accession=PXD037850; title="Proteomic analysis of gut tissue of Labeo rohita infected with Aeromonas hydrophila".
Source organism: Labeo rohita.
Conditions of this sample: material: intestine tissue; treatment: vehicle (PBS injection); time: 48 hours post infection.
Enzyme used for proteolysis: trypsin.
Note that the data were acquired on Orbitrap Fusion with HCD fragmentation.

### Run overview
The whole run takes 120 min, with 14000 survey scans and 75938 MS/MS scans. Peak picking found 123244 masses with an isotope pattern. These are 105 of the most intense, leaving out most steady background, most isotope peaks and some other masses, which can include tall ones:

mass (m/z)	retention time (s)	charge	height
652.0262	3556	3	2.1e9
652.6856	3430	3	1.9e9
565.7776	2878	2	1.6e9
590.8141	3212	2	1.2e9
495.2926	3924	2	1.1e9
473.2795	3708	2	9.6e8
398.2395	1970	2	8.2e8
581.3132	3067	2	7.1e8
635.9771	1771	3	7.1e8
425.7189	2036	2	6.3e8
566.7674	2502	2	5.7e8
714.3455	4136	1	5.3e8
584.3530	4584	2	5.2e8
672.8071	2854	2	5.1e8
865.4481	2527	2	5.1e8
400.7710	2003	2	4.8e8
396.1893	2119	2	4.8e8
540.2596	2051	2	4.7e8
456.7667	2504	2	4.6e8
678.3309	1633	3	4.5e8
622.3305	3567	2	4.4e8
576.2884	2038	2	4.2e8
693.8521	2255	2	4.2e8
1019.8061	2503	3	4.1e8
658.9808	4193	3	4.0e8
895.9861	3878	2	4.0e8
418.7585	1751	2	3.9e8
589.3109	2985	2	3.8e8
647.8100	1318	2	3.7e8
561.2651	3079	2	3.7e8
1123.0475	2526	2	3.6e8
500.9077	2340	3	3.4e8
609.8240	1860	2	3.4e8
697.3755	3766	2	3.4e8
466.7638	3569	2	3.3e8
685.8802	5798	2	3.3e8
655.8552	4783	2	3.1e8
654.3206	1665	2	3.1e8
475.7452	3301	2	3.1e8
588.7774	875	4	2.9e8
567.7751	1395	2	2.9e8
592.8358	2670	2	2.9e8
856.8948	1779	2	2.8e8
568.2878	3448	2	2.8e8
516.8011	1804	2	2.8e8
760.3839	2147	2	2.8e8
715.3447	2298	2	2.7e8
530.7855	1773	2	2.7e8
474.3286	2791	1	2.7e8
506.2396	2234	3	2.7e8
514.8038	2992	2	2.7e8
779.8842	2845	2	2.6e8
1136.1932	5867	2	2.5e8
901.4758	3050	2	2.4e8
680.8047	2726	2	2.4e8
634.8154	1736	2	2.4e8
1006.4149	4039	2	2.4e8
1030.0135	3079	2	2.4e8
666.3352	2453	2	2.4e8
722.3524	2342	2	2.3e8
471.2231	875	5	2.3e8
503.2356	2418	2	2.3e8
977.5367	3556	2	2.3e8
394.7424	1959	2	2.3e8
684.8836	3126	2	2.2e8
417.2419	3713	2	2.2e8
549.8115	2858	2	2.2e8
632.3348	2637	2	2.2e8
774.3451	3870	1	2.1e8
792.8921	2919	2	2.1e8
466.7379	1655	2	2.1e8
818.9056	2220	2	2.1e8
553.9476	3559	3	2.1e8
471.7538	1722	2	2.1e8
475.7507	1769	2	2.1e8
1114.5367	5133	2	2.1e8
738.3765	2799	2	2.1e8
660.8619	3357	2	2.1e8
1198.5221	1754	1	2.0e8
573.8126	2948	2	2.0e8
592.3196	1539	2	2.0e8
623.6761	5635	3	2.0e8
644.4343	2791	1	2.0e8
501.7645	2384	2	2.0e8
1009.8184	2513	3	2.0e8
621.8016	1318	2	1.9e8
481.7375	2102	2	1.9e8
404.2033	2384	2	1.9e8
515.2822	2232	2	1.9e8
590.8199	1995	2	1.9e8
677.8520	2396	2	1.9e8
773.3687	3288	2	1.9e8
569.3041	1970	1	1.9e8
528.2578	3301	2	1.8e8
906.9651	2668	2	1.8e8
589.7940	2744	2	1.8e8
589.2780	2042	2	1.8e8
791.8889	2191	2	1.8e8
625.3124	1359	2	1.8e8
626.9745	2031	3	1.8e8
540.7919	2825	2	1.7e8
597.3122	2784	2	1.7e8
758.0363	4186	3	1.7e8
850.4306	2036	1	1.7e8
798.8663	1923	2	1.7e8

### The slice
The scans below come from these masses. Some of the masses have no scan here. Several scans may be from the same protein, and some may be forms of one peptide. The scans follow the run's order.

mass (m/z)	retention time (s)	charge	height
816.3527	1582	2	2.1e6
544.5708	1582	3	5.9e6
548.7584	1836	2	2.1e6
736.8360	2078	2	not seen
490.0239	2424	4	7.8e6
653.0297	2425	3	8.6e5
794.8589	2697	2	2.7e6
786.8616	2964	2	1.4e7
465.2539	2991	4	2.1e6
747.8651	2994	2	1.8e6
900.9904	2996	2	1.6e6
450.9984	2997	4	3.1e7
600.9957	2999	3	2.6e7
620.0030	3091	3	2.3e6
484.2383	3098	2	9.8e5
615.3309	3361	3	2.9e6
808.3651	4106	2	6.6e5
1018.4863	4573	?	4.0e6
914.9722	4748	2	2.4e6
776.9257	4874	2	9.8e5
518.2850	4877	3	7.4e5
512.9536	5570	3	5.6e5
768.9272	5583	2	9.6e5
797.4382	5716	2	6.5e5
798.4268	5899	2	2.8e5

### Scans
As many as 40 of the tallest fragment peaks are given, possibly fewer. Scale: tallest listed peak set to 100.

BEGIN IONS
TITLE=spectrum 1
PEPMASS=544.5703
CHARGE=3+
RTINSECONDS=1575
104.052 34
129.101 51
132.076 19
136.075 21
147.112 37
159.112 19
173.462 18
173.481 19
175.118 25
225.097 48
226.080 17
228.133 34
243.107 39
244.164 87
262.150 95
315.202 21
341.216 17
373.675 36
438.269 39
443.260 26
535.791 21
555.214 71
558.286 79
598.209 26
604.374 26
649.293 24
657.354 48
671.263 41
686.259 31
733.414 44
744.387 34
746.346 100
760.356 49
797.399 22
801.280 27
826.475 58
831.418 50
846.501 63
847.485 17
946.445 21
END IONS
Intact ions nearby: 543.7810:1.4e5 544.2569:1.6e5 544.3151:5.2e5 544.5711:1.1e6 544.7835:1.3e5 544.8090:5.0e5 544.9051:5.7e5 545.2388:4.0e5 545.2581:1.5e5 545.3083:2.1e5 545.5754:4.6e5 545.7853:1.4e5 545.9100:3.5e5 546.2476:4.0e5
Rank 1: SHTDNMDSSVDQAPK, confident, 99%
Peak identities: 147.112 -> y1+, 244.164 -> y2+, 315.202 -> y3+, 443.260 -> y4+, 558.286 -> y5+, 657.354 -> y6+, 744.387 -> y7+, 831.418 -> y8+, 946.445 -> y9+, 225.097 -> b2+, 555.214 -> b5+, 686.259 -> b6+, 801.280 -> b7+, 129.101 -> y1-H2O+, 104.052 -> imm(M)

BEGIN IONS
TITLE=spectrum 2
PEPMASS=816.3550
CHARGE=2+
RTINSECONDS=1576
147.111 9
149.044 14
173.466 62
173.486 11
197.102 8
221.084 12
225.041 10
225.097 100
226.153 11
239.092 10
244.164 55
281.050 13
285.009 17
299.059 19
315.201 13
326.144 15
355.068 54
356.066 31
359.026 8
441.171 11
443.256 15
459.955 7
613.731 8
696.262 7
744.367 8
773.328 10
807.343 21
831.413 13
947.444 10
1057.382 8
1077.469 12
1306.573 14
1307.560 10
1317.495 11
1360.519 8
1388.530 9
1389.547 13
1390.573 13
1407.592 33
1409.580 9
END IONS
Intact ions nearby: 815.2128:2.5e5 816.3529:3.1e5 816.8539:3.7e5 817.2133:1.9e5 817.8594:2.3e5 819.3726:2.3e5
The same neutral mass as scan 1, in a different charge state and at about the same time. Shared peaks include that scan's b2+, y1+, y2+, y3+, y4+ and y8+.
Rank 1: SHTDNMDSSVDQAPK, confident, 99%
Peak identities: 147.111 -> y1+, 244.164 -> y2+, 315.201 -> y3+, 443.256 -> y4+, 831.413 -> y8+, 1077.469 -> y10+, 1407.592 -> y13+, 225.097 -> b2+, 326.144 -> b3+, 441.171 -> b4+, 1317.495 -> b12+, 1388.530 -> b13+, 226.153 -> y2-H2O+, 1390.573 -> y13-NH3+, 1057.382 -> b10-NH3+, 197.102 -> a2+, 807.343 -> precursor-H2O++

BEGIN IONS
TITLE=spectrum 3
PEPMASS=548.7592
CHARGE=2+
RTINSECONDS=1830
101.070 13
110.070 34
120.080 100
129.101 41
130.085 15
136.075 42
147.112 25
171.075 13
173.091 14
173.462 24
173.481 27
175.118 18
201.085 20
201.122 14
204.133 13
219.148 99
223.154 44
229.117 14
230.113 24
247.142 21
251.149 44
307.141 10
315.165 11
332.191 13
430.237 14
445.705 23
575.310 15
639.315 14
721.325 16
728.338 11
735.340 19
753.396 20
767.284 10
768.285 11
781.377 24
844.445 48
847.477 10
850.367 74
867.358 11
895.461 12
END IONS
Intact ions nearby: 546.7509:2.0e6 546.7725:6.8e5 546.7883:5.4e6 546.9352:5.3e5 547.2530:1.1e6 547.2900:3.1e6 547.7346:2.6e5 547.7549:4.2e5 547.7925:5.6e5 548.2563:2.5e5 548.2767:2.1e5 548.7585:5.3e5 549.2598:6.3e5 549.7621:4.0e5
Rank 1: FVDC(cam)GSVQGK, confident, 99%
Peak identities: 147.112 -> y1+, 204.133 -> y2+, 332.191 -> y3+, 575.310 -> y6+, 735.340 -> y7+, 850.367 -> y8+, 247.142 -> b2+, 129.101 -> y1-H2O+, 130.085 -> y1-NH3+, 315.165 -> y3-NH3+, 219.148 -> a2+, 101.070 -> imm(Q), 120.080 -> imm(F)

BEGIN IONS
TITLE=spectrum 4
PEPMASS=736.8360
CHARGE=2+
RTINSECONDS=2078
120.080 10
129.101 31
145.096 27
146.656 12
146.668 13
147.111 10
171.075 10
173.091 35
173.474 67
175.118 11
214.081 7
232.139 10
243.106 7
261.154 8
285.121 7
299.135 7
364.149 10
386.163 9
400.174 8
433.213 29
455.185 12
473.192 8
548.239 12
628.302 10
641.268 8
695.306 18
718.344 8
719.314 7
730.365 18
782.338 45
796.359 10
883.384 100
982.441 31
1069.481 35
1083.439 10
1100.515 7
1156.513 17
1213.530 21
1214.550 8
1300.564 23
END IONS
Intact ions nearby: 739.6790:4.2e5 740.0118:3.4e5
Rank 1: TASGSSVTSFDGNRS, confident, 99%
Peak identities: 433.213 -> y4+, 548.239 -> y5+, 695.306 -> y6+, 782.338 -> y7+, 883.384 -> y8+, 982.441 -> y9+, 1069.481 -> y10+, 1156.513 -> y11+, 1213.530 -> y12+, 1300.564 -> y13+, 173.091 -> b2+, 299.135 -> b4-H2O+, 386.163 -> b5-H2O+, 473.192 -> b6-H2O+, 145.096 -> a2+, 120.080 -> imm(F)

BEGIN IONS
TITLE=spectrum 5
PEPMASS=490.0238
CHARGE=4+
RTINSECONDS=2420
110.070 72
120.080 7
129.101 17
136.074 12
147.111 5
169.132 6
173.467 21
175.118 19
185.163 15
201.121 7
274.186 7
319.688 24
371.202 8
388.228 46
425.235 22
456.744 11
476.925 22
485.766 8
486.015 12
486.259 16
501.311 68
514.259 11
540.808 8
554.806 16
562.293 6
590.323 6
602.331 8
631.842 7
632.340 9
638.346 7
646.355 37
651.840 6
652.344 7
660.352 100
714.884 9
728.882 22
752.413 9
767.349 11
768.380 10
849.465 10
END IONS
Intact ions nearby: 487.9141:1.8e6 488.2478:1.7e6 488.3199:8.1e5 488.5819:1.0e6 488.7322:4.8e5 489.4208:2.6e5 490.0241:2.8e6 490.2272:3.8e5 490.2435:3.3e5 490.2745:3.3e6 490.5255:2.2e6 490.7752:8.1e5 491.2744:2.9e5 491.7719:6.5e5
Rank 1: RDLEIERPVPGGHINVR, confident, 99%
Peak identities: 175.118 -> y1+, 274.186 -> y2+, 388.228 -> y3+, 501.311 -> y4+, 319.688 -> y5++, 752.413 -> y7+, 849.465 -> y8+, 425.235 -> y8++, 514.259 -> b4+, 456.744 -> b7++, 554.806 -> b9++, 631.842 -> b11++, 660.352 -> b12++, 728.882 -> b13++, 486.259 -> b13+++, 371.202 -> y3-NH3+, 651.840 -> b12-NH3++, 485.766 -> precursor-NH3++++, 110.070 -> imm(H), 486.015 -> precursor-NH3++++ M+1, 632.340 -> b11++ M+1, 652.344 -> b12-NH3++ M+1

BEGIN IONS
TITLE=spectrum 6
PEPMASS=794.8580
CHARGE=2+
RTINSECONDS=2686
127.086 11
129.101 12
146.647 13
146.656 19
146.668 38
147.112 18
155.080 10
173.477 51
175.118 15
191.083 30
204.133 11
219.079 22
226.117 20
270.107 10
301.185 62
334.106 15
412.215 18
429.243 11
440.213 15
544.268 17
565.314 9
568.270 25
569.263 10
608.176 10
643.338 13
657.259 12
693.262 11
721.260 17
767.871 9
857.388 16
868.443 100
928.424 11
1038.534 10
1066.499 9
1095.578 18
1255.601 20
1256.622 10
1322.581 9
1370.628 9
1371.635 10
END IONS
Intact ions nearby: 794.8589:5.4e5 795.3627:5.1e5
Rank 1: M(ox)ADC(cam)GGLPQVDQPGK, confident, 99%
Peak identities: 147.112 -> y1+, 204.133 -> y2+, 301.185 -> y3+, 429.243 -> y4+, 544.268 -> y5+, 643.338 -> y6+, 868.443 -> y8+, 1095.578 -> y11+, 1255.601 -> y12+, 1370.628 -> y13+, 219.079 -> b2+, 334.106 -> b3+, 608.176 -> b6+, 721.260 -> b7+, 129.101 -> y1-H2O+, 412.215 -> y4-NH3+, 155.080 -> b2-CH4SO+, 270.107 -> b3-CH4SO+, 657.259 -> b7-CH4SO+, 191.083 -> a2+, 693.262 -> a7+, 226.117 -> internal PQ, 440.213 -> internal PQVD, 568.270 -> internal PQVDQ, 1371.635 -> y13+ M+1

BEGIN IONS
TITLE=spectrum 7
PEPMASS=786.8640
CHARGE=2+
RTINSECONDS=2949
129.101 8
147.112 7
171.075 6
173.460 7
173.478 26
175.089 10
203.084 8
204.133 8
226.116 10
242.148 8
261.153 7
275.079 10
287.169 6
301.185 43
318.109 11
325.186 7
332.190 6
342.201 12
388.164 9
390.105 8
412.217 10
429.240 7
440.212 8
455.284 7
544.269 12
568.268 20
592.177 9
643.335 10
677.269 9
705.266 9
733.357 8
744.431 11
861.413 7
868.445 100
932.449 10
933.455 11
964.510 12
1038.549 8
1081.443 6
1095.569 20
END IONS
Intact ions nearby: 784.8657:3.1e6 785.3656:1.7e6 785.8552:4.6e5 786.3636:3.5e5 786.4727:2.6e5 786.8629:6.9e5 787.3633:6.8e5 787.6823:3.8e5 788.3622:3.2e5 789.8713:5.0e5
Compared with scan 6, the neutral mass is about 15.99 Da lighter. Recurring here: that scan's y1+, y2+, y3+, y4+, y5+, y6+, y8+ and y11+. Shifted by that mass: that scan's b2+ to 203.084, b3+ to 318.109, b6+ to 592.177, b7+ to 705.266.
Rank 1: MADC(cam)GGLPQVDQPGK, confident, 99%
Peak identities: 147.112 -> y1+, 204.133 -> y2+, 301.185 -> y3+, 429.240 -> y4+, 544.269 -> y5+, 643.335 -> y6+, 868.445 -> y8+, 1038.549 -> y10+, 1095.569 -> y11+, 203.084 -> b2+, 318.109 -> b3+, 592.177 -> b6+, 705.266 -> b7+, 129.101 -> y1-H2O+, 412.217 -> y4-NH3+, 964.510 -> y9-NH3+, 175.089 -> a2+, 677.269 -> a7+, 226.116 -> internal PQ, 275.079 -> internal C(cam)GG, 325.186 -> internal PQV, 388.164 -> internal C(cam)GGL, 390.105 -> internal DC(cam)GG, 440.212 -> internal PQVD, 568.268 -> internal PQVDQ

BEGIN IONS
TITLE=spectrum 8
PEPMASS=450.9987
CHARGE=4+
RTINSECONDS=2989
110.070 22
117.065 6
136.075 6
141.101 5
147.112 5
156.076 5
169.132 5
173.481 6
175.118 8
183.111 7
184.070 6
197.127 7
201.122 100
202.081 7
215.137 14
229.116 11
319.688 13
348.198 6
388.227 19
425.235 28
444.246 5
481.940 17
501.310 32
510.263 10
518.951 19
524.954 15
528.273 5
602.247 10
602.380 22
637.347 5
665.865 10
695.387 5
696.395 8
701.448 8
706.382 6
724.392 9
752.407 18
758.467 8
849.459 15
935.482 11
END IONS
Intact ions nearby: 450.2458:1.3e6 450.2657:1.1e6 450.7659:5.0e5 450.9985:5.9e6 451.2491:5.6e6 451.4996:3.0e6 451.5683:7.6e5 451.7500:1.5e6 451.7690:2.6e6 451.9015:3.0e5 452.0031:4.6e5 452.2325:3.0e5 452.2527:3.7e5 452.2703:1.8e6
Against scan 5, the neutral mass is about 156.10 Da lighter. Shared peaks include scan 5's y1+, y3+, y4+, y5++, y7+, y8+ and y8++.
Rank 1: DLEIERPVPGGHINVR, confident, 99%
Peak identities: 175.118 -> y1+, 388.227 -> y3+, 501.310 -> y4+, 319.688 -> y5++, 695.387 -> y6+, 348.198 -> y6++, 752.407 -> y7+, 849.459 -> y8+, 425.235 -> y8++, 665.865 -> y12++, 444.246 -> y12+++, 481.940 -> y13+++, 524.954 -> y14+++, 229.116 -> b2+, 935.482 -> b8-NH3+, 201.122 -> a2+, 169.132 -> internal PV-CO, 197.127 -> internal PV, 528.273 -> internal EIER, 110.070 -> imm(H)

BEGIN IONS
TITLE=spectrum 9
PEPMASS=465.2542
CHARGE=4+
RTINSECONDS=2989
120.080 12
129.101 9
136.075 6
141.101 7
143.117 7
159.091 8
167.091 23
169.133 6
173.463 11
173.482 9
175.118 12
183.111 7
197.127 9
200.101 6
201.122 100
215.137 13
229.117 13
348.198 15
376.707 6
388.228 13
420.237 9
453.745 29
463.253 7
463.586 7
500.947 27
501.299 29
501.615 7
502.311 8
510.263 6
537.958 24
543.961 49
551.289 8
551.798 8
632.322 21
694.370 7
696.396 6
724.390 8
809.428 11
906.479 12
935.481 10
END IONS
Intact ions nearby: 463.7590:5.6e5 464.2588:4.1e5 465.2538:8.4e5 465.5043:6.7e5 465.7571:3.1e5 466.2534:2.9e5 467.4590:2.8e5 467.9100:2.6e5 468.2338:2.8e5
Relative to scan 8, the neutral mass is about 57.02 Da heavier. The peaks in common include scan 8's b2+, y1+ and y3+. Moved by the same mass, divided by the ion's charge: scan 8's y5++ to 348.198, y6++ to 376.707, y7+ to 809.428, y8+ to 906.479, y8++ to 453.745.
Rank 1: DLEIERPVPGGH(cam)INVR, leaning, 70% or something else, doubtful, 30%
Peak identities: 175.118 -> y1+, 388.228 -> y3+, 348.198 -> y5++, 376.707 -> y6++, 809.428 -> y7+, 906.479 -> y8+, 453.745 -> y8++, 551.798 -> y10++, 420.237 -> y11+++, 694.370 -> y12++, 463.253 -> y12+++, 500.947 -> y13+++, 543.961 -> y14+++, 229.117 -> b2+, 935.481 -> b8-NH3+, 201.122 -> a2+, 169.133 -> internal PV-CO, 197.127 -> internal PV, 463.586 -> y12+++ M+1

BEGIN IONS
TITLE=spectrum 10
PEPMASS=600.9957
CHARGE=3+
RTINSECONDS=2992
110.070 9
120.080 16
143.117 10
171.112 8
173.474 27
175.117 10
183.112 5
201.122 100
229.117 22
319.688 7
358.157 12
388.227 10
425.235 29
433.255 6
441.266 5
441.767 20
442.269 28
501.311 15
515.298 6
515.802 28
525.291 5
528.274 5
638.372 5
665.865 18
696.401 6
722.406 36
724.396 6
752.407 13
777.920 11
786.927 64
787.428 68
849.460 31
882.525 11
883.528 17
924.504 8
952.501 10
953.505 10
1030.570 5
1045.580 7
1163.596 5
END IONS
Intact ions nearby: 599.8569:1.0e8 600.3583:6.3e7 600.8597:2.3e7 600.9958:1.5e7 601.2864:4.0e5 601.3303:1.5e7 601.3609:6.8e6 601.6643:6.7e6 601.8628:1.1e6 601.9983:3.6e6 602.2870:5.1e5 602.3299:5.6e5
Same neutral mass as scan 8, at another charge and at about the same time. The peaks in common include that scan's y1+, y3+, y4+, y5++, y7+, y8+, y8++ and y12++.
Rank 1: DLEIERPVPGGHINVR, confident, 99%
Peak identities: 175.117 -> y1+, 388.227 -> y3+, 501.311 -> y4+, 638.372 -> y5+, 319.688 -> y5++, 752.407 -> y7+, 849.460 -> y8+, 425.235 -> y8++, 1045.580 -> y10+, 665.865 -> y12++, 722.406 -> y13++, 786.927 -> y14++, 229.117 -> b2+, 358.157 -> b3+, 952.501 -> b8+, 1163.596 -> b11+, 777.920 -> y14-H2O++, 201.122 -> a2+, 924.504 -> a8+, 528.274 -> internal EIER, 110.070 -> imm(H), 787.428 -> y14++ M+1, 953.505 -> b8+ M+1

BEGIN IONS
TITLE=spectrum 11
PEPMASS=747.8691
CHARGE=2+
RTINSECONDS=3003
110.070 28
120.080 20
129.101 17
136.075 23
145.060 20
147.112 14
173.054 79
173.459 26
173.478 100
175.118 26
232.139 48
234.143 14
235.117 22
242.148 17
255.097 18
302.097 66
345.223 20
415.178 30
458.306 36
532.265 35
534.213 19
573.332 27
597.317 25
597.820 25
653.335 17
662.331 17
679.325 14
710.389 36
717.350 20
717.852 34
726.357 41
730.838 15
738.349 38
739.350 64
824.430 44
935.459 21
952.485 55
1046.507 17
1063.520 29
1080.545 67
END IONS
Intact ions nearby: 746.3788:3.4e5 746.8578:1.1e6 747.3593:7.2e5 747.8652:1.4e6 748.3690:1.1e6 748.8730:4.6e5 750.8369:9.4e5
Rank 1: (carb)-EEIQQNHDLIGR, fairly confident, 90%
Peak identities: 175.118 -> y1+, 232.139 -> y2+, 345.223 -> y3+, 458.306 -> y4+, 573.332 -> y5+, 710.389 -> y6+, 824.430 -> y7+, 952.485 -> y8+, 1080.545 -> y9+, 597.317 -> y10++, 173.054 -> b1+, 302.097 -> b2+, 415.178 -> b3+, 935.459 -> y8-NH3+, 1063.520 -> y9-NH3+, 532.265 -> y9-NH3++, 145.060 -> a1+, 739.350 -> precursor-NH3++, 242.148 -> internal IQ, 110.070 -> imm(H), 597.820 -> y10++ M+1

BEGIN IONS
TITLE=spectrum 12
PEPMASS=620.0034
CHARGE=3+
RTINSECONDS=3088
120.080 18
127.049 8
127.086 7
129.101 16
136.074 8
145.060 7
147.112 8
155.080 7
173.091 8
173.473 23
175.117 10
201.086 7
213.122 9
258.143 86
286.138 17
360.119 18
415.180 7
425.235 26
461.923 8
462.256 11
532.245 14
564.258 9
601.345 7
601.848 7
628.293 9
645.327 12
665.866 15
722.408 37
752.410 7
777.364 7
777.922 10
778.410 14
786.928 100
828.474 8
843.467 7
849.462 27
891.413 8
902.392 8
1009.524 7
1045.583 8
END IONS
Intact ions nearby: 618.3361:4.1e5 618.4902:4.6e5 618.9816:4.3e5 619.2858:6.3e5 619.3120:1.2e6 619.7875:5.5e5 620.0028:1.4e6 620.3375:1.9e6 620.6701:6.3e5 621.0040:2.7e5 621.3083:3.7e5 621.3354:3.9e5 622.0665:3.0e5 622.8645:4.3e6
Relative to scan 8, this peptide measures about 57.02 Da heavier. The peaks in common include that scan's y1+, y7+, y8+, y8++ and y12++. Moved by the same mass: that scan's b2+ to 286.138.
Rank 1: (cam)-DLEIERPVPGGHINVR, tentative, 55% or D(cam)LEIERPVPGGHINVR, doubtful, 30% or something else, doubtful, 15%
Too few site-determining ions to place the modification firmly.
Peak identities (first sequence): 175.117 -> y1+, 752.410 -> y7+, 849.462 -> y8+, 425.235 -> y8++, 1045.583 -> y10+, 601.345 -> y11++, 665.866 -> y12++, 722.408 -> y13++, 786.928 -> y14++, 843.467 -> y15++, 286.138 -> b2+, 415.180 -> b3+, 1009.524 -> b8+, 777.922 -> y14-H2O++, 778.410 -> y14-NH3++, 145.060 -> a1+, 258.143 -> a2+, 127.086 -> internal PG-CO, 155.080 -> internal PG, 601.848 -> y11++ M+1

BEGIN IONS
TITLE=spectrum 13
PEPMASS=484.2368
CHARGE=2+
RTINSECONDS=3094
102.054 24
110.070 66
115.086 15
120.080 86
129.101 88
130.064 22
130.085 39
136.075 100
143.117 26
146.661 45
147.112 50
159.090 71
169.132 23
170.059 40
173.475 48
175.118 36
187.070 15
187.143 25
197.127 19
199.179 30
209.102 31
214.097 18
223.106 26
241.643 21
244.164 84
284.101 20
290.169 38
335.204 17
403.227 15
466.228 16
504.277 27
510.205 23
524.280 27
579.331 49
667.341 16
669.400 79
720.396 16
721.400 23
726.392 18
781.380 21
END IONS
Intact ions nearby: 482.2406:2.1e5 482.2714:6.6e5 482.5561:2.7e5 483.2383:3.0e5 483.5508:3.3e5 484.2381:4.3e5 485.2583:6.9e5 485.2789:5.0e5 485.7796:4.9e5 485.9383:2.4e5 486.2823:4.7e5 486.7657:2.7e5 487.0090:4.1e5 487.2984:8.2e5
Rank 1: WNYPYPK, confident, 99%
Peak identities: 147.112 -> y1+, 244.164 -> y2+, 504.277 -> y4+, 667.341 -> y5+, 781.380 -> y6+, 129.101 -> y1-H2O+, 130.085 -> y1-NH3+, 284.101 -> b2-NH3+, 136.075 -> imm(Y), 159.090 -> imm(W)

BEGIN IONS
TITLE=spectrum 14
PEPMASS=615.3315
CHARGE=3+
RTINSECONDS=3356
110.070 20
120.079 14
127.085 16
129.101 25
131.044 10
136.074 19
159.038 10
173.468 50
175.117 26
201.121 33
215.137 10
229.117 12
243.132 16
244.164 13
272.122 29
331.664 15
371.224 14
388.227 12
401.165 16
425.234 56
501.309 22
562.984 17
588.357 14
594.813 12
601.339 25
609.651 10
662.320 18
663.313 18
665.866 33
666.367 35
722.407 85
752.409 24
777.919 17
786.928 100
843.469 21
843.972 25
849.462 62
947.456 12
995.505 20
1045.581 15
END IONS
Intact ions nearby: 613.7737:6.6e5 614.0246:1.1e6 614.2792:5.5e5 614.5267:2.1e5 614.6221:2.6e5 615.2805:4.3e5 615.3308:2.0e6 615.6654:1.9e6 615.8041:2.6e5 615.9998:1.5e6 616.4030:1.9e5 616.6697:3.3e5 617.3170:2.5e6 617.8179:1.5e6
Against scan 8, this peptide measures about 43.01 Da heavier. Recurring here: that scan's y1+, y3+, y4+, y7+, y8+, y8++ and y12++. Moved by the same mass: that scan's b2+ to 272.122.
Rank 1: (carb)-DLEIERPVPGGHINVR, fairly confident, 85% or something else, doubtful, 15%
Peak identities: 175.117 -> y1+, 388.227 -> y3+, 501.309 -> y4+, 752.409 -> y7+, 849.462 -> y8+, 425.234 -> y8++, 1045.581 -> y10+, 601.339 -> y11++, 665.866 -> y12++, 722.407 -> y13++, 786.928 -> y14++, 843.469 -> y15++, 159.038 -> b1+, 272.122 -> b2+, 401.165 -> b3+, 995.505 -> b8+, 777.919 -> y14-H2O++, 131.044 -> a1+, 609.651 -> precursor-NH3+++, 215.137 -> internal LE-CO, 243.132 -> internal LE, 110.070 -> imm(H), 666.367 -> y12++ M+1, 843.972 -> y15++ M+1

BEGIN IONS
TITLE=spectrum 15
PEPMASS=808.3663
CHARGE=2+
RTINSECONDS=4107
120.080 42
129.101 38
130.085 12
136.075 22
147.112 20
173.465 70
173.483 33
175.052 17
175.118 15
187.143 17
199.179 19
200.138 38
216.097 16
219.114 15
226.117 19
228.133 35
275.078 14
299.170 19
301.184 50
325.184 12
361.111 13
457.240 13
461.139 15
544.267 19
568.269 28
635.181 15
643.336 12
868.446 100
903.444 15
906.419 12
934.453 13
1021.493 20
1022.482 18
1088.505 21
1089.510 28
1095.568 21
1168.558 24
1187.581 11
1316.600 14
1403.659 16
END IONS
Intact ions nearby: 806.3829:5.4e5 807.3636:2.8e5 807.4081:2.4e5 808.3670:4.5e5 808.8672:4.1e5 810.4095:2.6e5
Compared with scan 7, the neutral mass is about 43.00 Da heavier. Shared peaks include that scan's y1+, y3+, y5+, y6+, y8+ and y11+. Shifted by that mass: scan 7's b3+ to 361.111, b6+ to 635.181.
Rank 1: (carb)-MADC(cam)GGLPQVDQPGK, fairly confident, 90%
Peak identities: 147.112 -> y1+, 301.184 -> y3+, 544.267 -> y5+, 643.336 -> y6+, 868.446 -> y8+, 1095.568 -> y11+, 175.052 -> b1+, 361.111 -> b3+, 635.181 -> b6+, 129.101 -> y1-H2O+, 130.085 -> y1-NH3+, 228.133 -> internal GGL, 275.078 -> internal C(cam)GG, 325.184 -> internal PQV, 568.269 -> internal PQVDQ

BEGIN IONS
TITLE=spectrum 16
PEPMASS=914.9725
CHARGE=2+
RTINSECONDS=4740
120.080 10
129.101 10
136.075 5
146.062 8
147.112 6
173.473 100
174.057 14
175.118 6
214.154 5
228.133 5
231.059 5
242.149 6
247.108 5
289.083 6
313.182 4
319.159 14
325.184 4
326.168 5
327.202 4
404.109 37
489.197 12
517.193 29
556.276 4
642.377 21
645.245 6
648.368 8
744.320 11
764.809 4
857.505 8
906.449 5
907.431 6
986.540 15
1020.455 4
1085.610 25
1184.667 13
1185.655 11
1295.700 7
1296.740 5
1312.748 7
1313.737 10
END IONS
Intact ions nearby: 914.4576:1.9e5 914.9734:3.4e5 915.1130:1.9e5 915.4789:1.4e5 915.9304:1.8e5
Rank 1: (ac)-MDDIQVVESKPLIGDK, confident, 99%
Peak identities: 147.112 -> y1+, 319.159 -> y3+, 642.377 -> y6+, 857.505 -> y8+, 986.540 -> y9+, 1085.610 -> y10+, 1312.748 -> y12+, 174.057 -> b1+, 289.083 -> b2+, 404.109 -> b3+, 517.193 -> b4+, 645.245 -> b5+, 744.320 -> b6+, 129.101 -> y1-H2O+, 1295.700 -> y12-NH3+, 146.062 -> a1+, 489.197 -> a4+, 906.449 -> precursor-NH3++, 214.154 -> internal IQ-CO, 228.133 -> internal QV, 231.059 -> internal DD, 242.149 -> internal IQ, 327.202 -> internal QVV

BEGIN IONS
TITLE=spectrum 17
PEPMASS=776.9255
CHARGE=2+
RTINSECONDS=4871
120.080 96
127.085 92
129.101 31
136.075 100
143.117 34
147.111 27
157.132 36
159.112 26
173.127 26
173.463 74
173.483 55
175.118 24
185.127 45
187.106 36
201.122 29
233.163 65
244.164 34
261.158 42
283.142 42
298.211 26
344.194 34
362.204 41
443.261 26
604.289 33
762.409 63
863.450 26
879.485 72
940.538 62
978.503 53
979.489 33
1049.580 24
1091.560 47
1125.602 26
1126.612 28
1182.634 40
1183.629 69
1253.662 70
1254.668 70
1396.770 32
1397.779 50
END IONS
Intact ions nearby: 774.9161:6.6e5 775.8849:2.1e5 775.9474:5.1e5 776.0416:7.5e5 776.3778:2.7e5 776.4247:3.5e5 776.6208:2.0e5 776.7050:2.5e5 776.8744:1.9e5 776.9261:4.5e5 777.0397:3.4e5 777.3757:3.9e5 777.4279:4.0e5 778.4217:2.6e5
Rank 1: SVIGM(ox)AVGAGAYILSK, fairly confident, 90%
Peak identities: 147.111 -> y1+, 879.485 -> y9+, 1049.580 -> y11+, 1253.662 -> y13+, 187.106 -> b2+, 129.101 -> y1-H2O+, 159.112 -> a2+, 136.075 -> imm(Y), 1254.668 -> y13+ M+1

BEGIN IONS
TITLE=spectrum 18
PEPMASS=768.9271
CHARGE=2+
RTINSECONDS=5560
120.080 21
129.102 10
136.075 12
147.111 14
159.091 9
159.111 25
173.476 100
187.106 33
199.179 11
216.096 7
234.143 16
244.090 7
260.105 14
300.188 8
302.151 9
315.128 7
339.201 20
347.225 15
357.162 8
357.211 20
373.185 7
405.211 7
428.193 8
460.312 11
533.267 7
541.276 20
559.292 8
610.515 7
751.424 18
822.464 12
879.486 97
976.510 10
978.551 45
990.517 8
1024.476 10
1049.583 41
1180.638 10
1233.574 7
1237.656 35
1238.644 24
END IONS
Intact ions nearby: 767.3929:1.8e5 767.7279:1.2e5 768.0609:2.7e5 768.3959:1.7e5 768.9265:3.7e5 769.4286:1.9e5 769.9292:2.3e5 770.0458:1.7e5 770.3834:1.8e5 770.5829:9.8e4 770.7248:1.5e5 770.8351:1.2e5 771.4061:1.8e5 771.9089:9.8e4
Against scan 17, the neutral mass is about 16.00 Da lighter. Recurring here: that scan's b2+, y1+, y9+ and y11+. Moved by the same mass: scan 17's y13+ to 1237.656.
Rank 1: SVIGMAVGAGAYILSK, confident, 99%
Peak identities: 147.111 -> y1+, 234.143 -> y2+, 347.225 -> y3+, 460.312 -> y4+, 751.424 -> y7+, 822.464 -> y8+, 879.486 -> y9+, 978.551 -> y10+, 1049.583 -> y11+, 1180.638 -> y12+, 1237.656 -> y13+, 187.106 -> b2+, 300.188 -> b3+, 357.211 -> b4+, 559.292 -> b6+, 129.102 -> y1-H2O+, 339.201 -> b4-H2O+, 541.276 -> b6-H2O+, 159.111 -> a2+, 260.105 -> internal GMA, 302.151 -> internal IGM, 373.185 -> internal IGMA, 405.211 -> internal GAYI, 136.075 -> imm(Y)

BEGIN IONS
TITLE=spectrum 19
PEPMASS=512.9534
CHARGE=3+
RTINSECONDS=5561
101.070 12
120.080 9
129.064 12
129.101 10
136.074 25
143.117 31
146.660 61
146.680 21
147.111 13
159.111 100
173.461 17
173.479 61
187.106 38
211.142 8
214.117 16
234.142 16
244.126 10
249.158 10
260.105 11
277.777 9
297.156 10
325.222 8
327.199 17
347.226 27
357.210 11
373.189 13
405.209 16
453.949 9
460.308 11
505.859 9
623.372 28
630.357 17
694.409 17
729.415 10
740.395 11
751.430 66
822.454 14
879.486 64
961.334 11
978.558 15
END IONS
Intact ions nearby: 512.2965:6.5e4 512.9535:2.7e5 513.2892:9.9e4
Same neutral mass as scan 18, at another charge and at about the same time. The peaks in common include that scan's y1+, y2+, y3+, y4+, y7+, y8+, y9+ and y10+.
Rank 1: SVIGMAVGAGAYILSK, confident, 99%
Peak identities: 147.111 -> y1+, 234.142 -> y2+, 347.226 -> y3+, 460.308 -> y4+, 623.372 -> y5+, 694.409 -> y6+, 751.430 -> y7+, 822.454 -> y8+, 879.486 -> y9+, 978.558 -> y10+, 187.106 -> b2+, 357.210 -> b4+, 129.101 -> y1-H2O+, 159.111 -> a2+, 101.070 -> internal GA-CO, 129.064 -> internal GA, 260.105 -> internal GMA, 373.189 -> internal IGMA, 405.209 -> internal GAYI, 136.074 -> imm(Y)

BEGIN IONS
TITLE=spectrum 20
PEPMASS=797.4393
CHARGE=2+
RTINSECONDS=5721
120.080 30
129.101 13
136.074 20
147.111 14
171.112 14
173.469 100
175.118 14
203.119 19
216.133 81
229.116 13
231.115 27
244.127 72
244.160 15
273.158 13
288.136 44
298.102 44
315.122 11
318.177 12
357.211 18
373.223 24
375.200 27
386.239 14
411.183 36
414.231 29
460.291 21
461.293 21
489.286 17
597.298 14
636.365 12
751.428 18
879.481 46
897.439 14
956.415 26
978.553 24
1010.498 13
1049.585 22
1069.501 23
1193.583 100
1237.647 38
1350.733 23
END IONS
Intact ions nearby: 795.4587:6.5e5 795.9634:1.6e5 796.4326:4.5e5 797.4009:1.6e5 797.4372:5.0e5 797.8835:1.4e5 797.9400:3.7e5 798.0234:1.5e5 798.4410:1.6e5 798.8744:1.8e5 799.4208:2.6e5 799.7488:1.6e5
Compared with scan 18, the neutral mass is about 57.02 Da heavier. Shared peaks include scan 18's y1+, y7+, y9+, y10+, y11+ and y13+. Shifted by that mass: that scan's b2+ to 244.127, b3+ to 357.211, b4+ to 414.231.
Rank 1: (cam)-SVIGMAVGAGAYILSK, leaning, 65% or something else, doubtful, 35%
Peak identities: 147.111 -> y1+, 751.428 -> y7+, 879.481 -> y9+, 978.553 -> y10+, 1049.585 -> y11+, 1237.647 -> y13+, 1350.733 -> y14+, 244.127 -> b2+, 357.211 -> b3+, 414.231 -> b4+, 129.101 -> y1-H2O+, 216.133 -> a2+, 386.239 -> a4+, 136.074 -> imm(Y)

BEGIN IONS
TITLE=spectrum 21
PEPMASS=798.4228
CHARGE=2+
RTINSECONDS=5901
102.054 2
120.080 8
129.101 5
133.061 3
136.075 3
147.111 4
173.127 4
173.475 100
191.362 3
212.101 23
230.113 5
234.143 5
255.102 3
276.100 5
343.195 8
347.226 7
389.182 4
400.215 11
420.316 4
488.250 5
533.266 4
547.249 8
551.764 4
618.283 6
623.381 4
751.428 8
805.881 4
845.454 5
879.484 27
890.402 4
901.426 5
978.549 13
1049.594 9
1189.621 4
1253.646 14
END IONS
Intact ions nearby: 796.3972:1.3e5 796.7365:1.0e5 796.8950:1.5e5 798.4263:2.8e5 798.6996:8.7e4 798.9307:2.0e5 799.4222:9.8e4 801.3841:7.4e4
Relative to scan 17, this peptide measures about 42.99 Da heavier. Shared peaks include that scan's y1+, y9+, y11+ and y13+.
Rank 1: (carb)-SVIGM(ox)AVGAGAYILSK, fairly confident, 90%
Peak identities: 147.111 -> y1+, 234.143 -> y2+, 347.226 -> y3+, 623.381 -> y5+, 751.428 -> y7+, 879.484 -> y9+, 978.549 -> y10+, 1049.594 -> y11+, 1253.646 -> y13+, 230.113 -> b2+, 343.195 -> b3+, 400.215 -> b4+, 547.249 -> b5+, 618.283 -> b6+, 129.101 -> y1-H2O+, 212.101 -> b2-H2O+, 276.100 -> internal GM(ox)A, 389.182 -> internal IGM(ox)A, 136.075 -> imm(Y)

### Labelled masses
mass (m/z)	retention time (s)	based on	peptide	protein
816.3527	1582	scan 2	SHTDNMDSSVDQAPK	NDRG1-like isoform X1 (A0A498MVL4)
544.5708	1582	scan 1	SHTDNMDSSVDQAPK	NDRG1-like isoform X1 (A0A498MVL4)
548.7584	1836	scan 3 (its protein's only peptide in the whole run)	FVDC(cam)GSVQGK	NPC intracellular cholesterol transporter 2 (A0A498LSC6) (rests on one peptide)
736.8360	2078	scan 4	TASGSSVTSFDGNRS	NDRG1-like isoform X1 (A0A498MVL4)
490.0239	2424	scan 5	RDLEIERPVPGGHINVR	NDRG1-like isoform X1 (A0A498MVL4)
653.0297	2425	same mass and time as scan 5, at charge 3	RDLEIERPVPGGHINVR	NDRG1-like isoform X1 (A0A498MVL4)
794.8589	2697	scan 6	M(ox)ADC(cam)GGLPQVDQPGK	NDRG1-like isoform X1 (A0A498MVL4)
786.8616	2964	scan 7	MADC(cam)GGLPQVDQPGK	NDRG1-like isoform X1 (A0A498MVL4)
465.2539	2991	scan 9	DLEIERPVPGGH(cam)INVR (uncertain)	NDRG1-like isoform X1 (A0A498MVL4), if the peptide is right
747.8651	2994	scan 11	(carb)-EEIQQNHDLIGR	NDRG1-like isoform X1 (A0A498MVL4)
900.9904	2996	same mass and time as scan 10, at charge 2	DLEIERPVPGGHINVR	NDRG1-like isoform X1 (A0A498MVL4)
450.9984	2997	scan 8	DLEIERPVPGGHINVR	NDRG1-like isoform X1 (A0A498MVL4)
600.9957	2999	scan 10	DLEIERPVPGGHINVR	NDRG1-like isoform X1 (A0A498MVL4)
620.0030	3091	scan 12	(cam)-DLEIERPVPGGHINVR (site uncertain)	NDRG1-like isoform X1 (A0A498MVL4)
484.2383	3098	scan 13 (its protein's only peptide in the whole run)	WNYPYPK	E-selectin-like isoform X1 (A0A498N059) (rests on one peptide)
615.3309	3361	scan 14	(carb)-DLEIERPVPGGHINVR	NDRG1-like isoform X1 (A0A498MVL4)
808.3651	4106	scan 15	(carb)-MADC(cam)GGLPQVDQPGK	NDRG1-like isoform X1 (A0A498MVL4)
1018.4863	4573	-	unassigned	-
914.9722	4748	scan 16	(ac)-MDDIQVVESKPLIGDK	NDRG1-like isoform X1 (A0A498MVL4)
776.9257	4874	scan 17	SVIGM(ox)AVGAGAYILSK	NDRG1-like isoform X1 (A0A498MVL4)
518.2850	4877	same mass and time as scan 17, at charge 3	SVIGM(ox)AVGAGAYILSK	NDRG1-like isoform X1 (A0A498MVL4)
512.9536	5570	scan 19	SVIGMAVGAGAYILSK	NDRG1-like isoform X1 (A0A498MVL4)
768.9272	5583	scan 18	SVIGMAVGAGAYILSK	NDRG1-like isoform X1 (A0A498MVL4)
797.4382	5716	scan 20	(cam)-SVIGMAVGAGAYILSK (uncertain)	NDRG1-like isoform X1 (A0A498MVL4), if the peptide is right
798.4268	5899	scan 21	(carb)-SVIGM(ox)AVGAGAYILSK	NDRG1-like isoform X1 (A0A498MVL4)

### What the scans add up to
- Scans 1, 2, 4, 5, 6, 7, 8, 10, 11, 12, 14, 15, 16, 17, 18, 19 and 21: 8 peptides of NDRG1-like isoform X1 (ROHU_021023, A0A498MVL4). These scans cover residues 165-180, 262-277, 328-339, 364-380, 417-431, 459-473 and 504-518 of its 524 residues. Scans 9 and 20 may belong here too.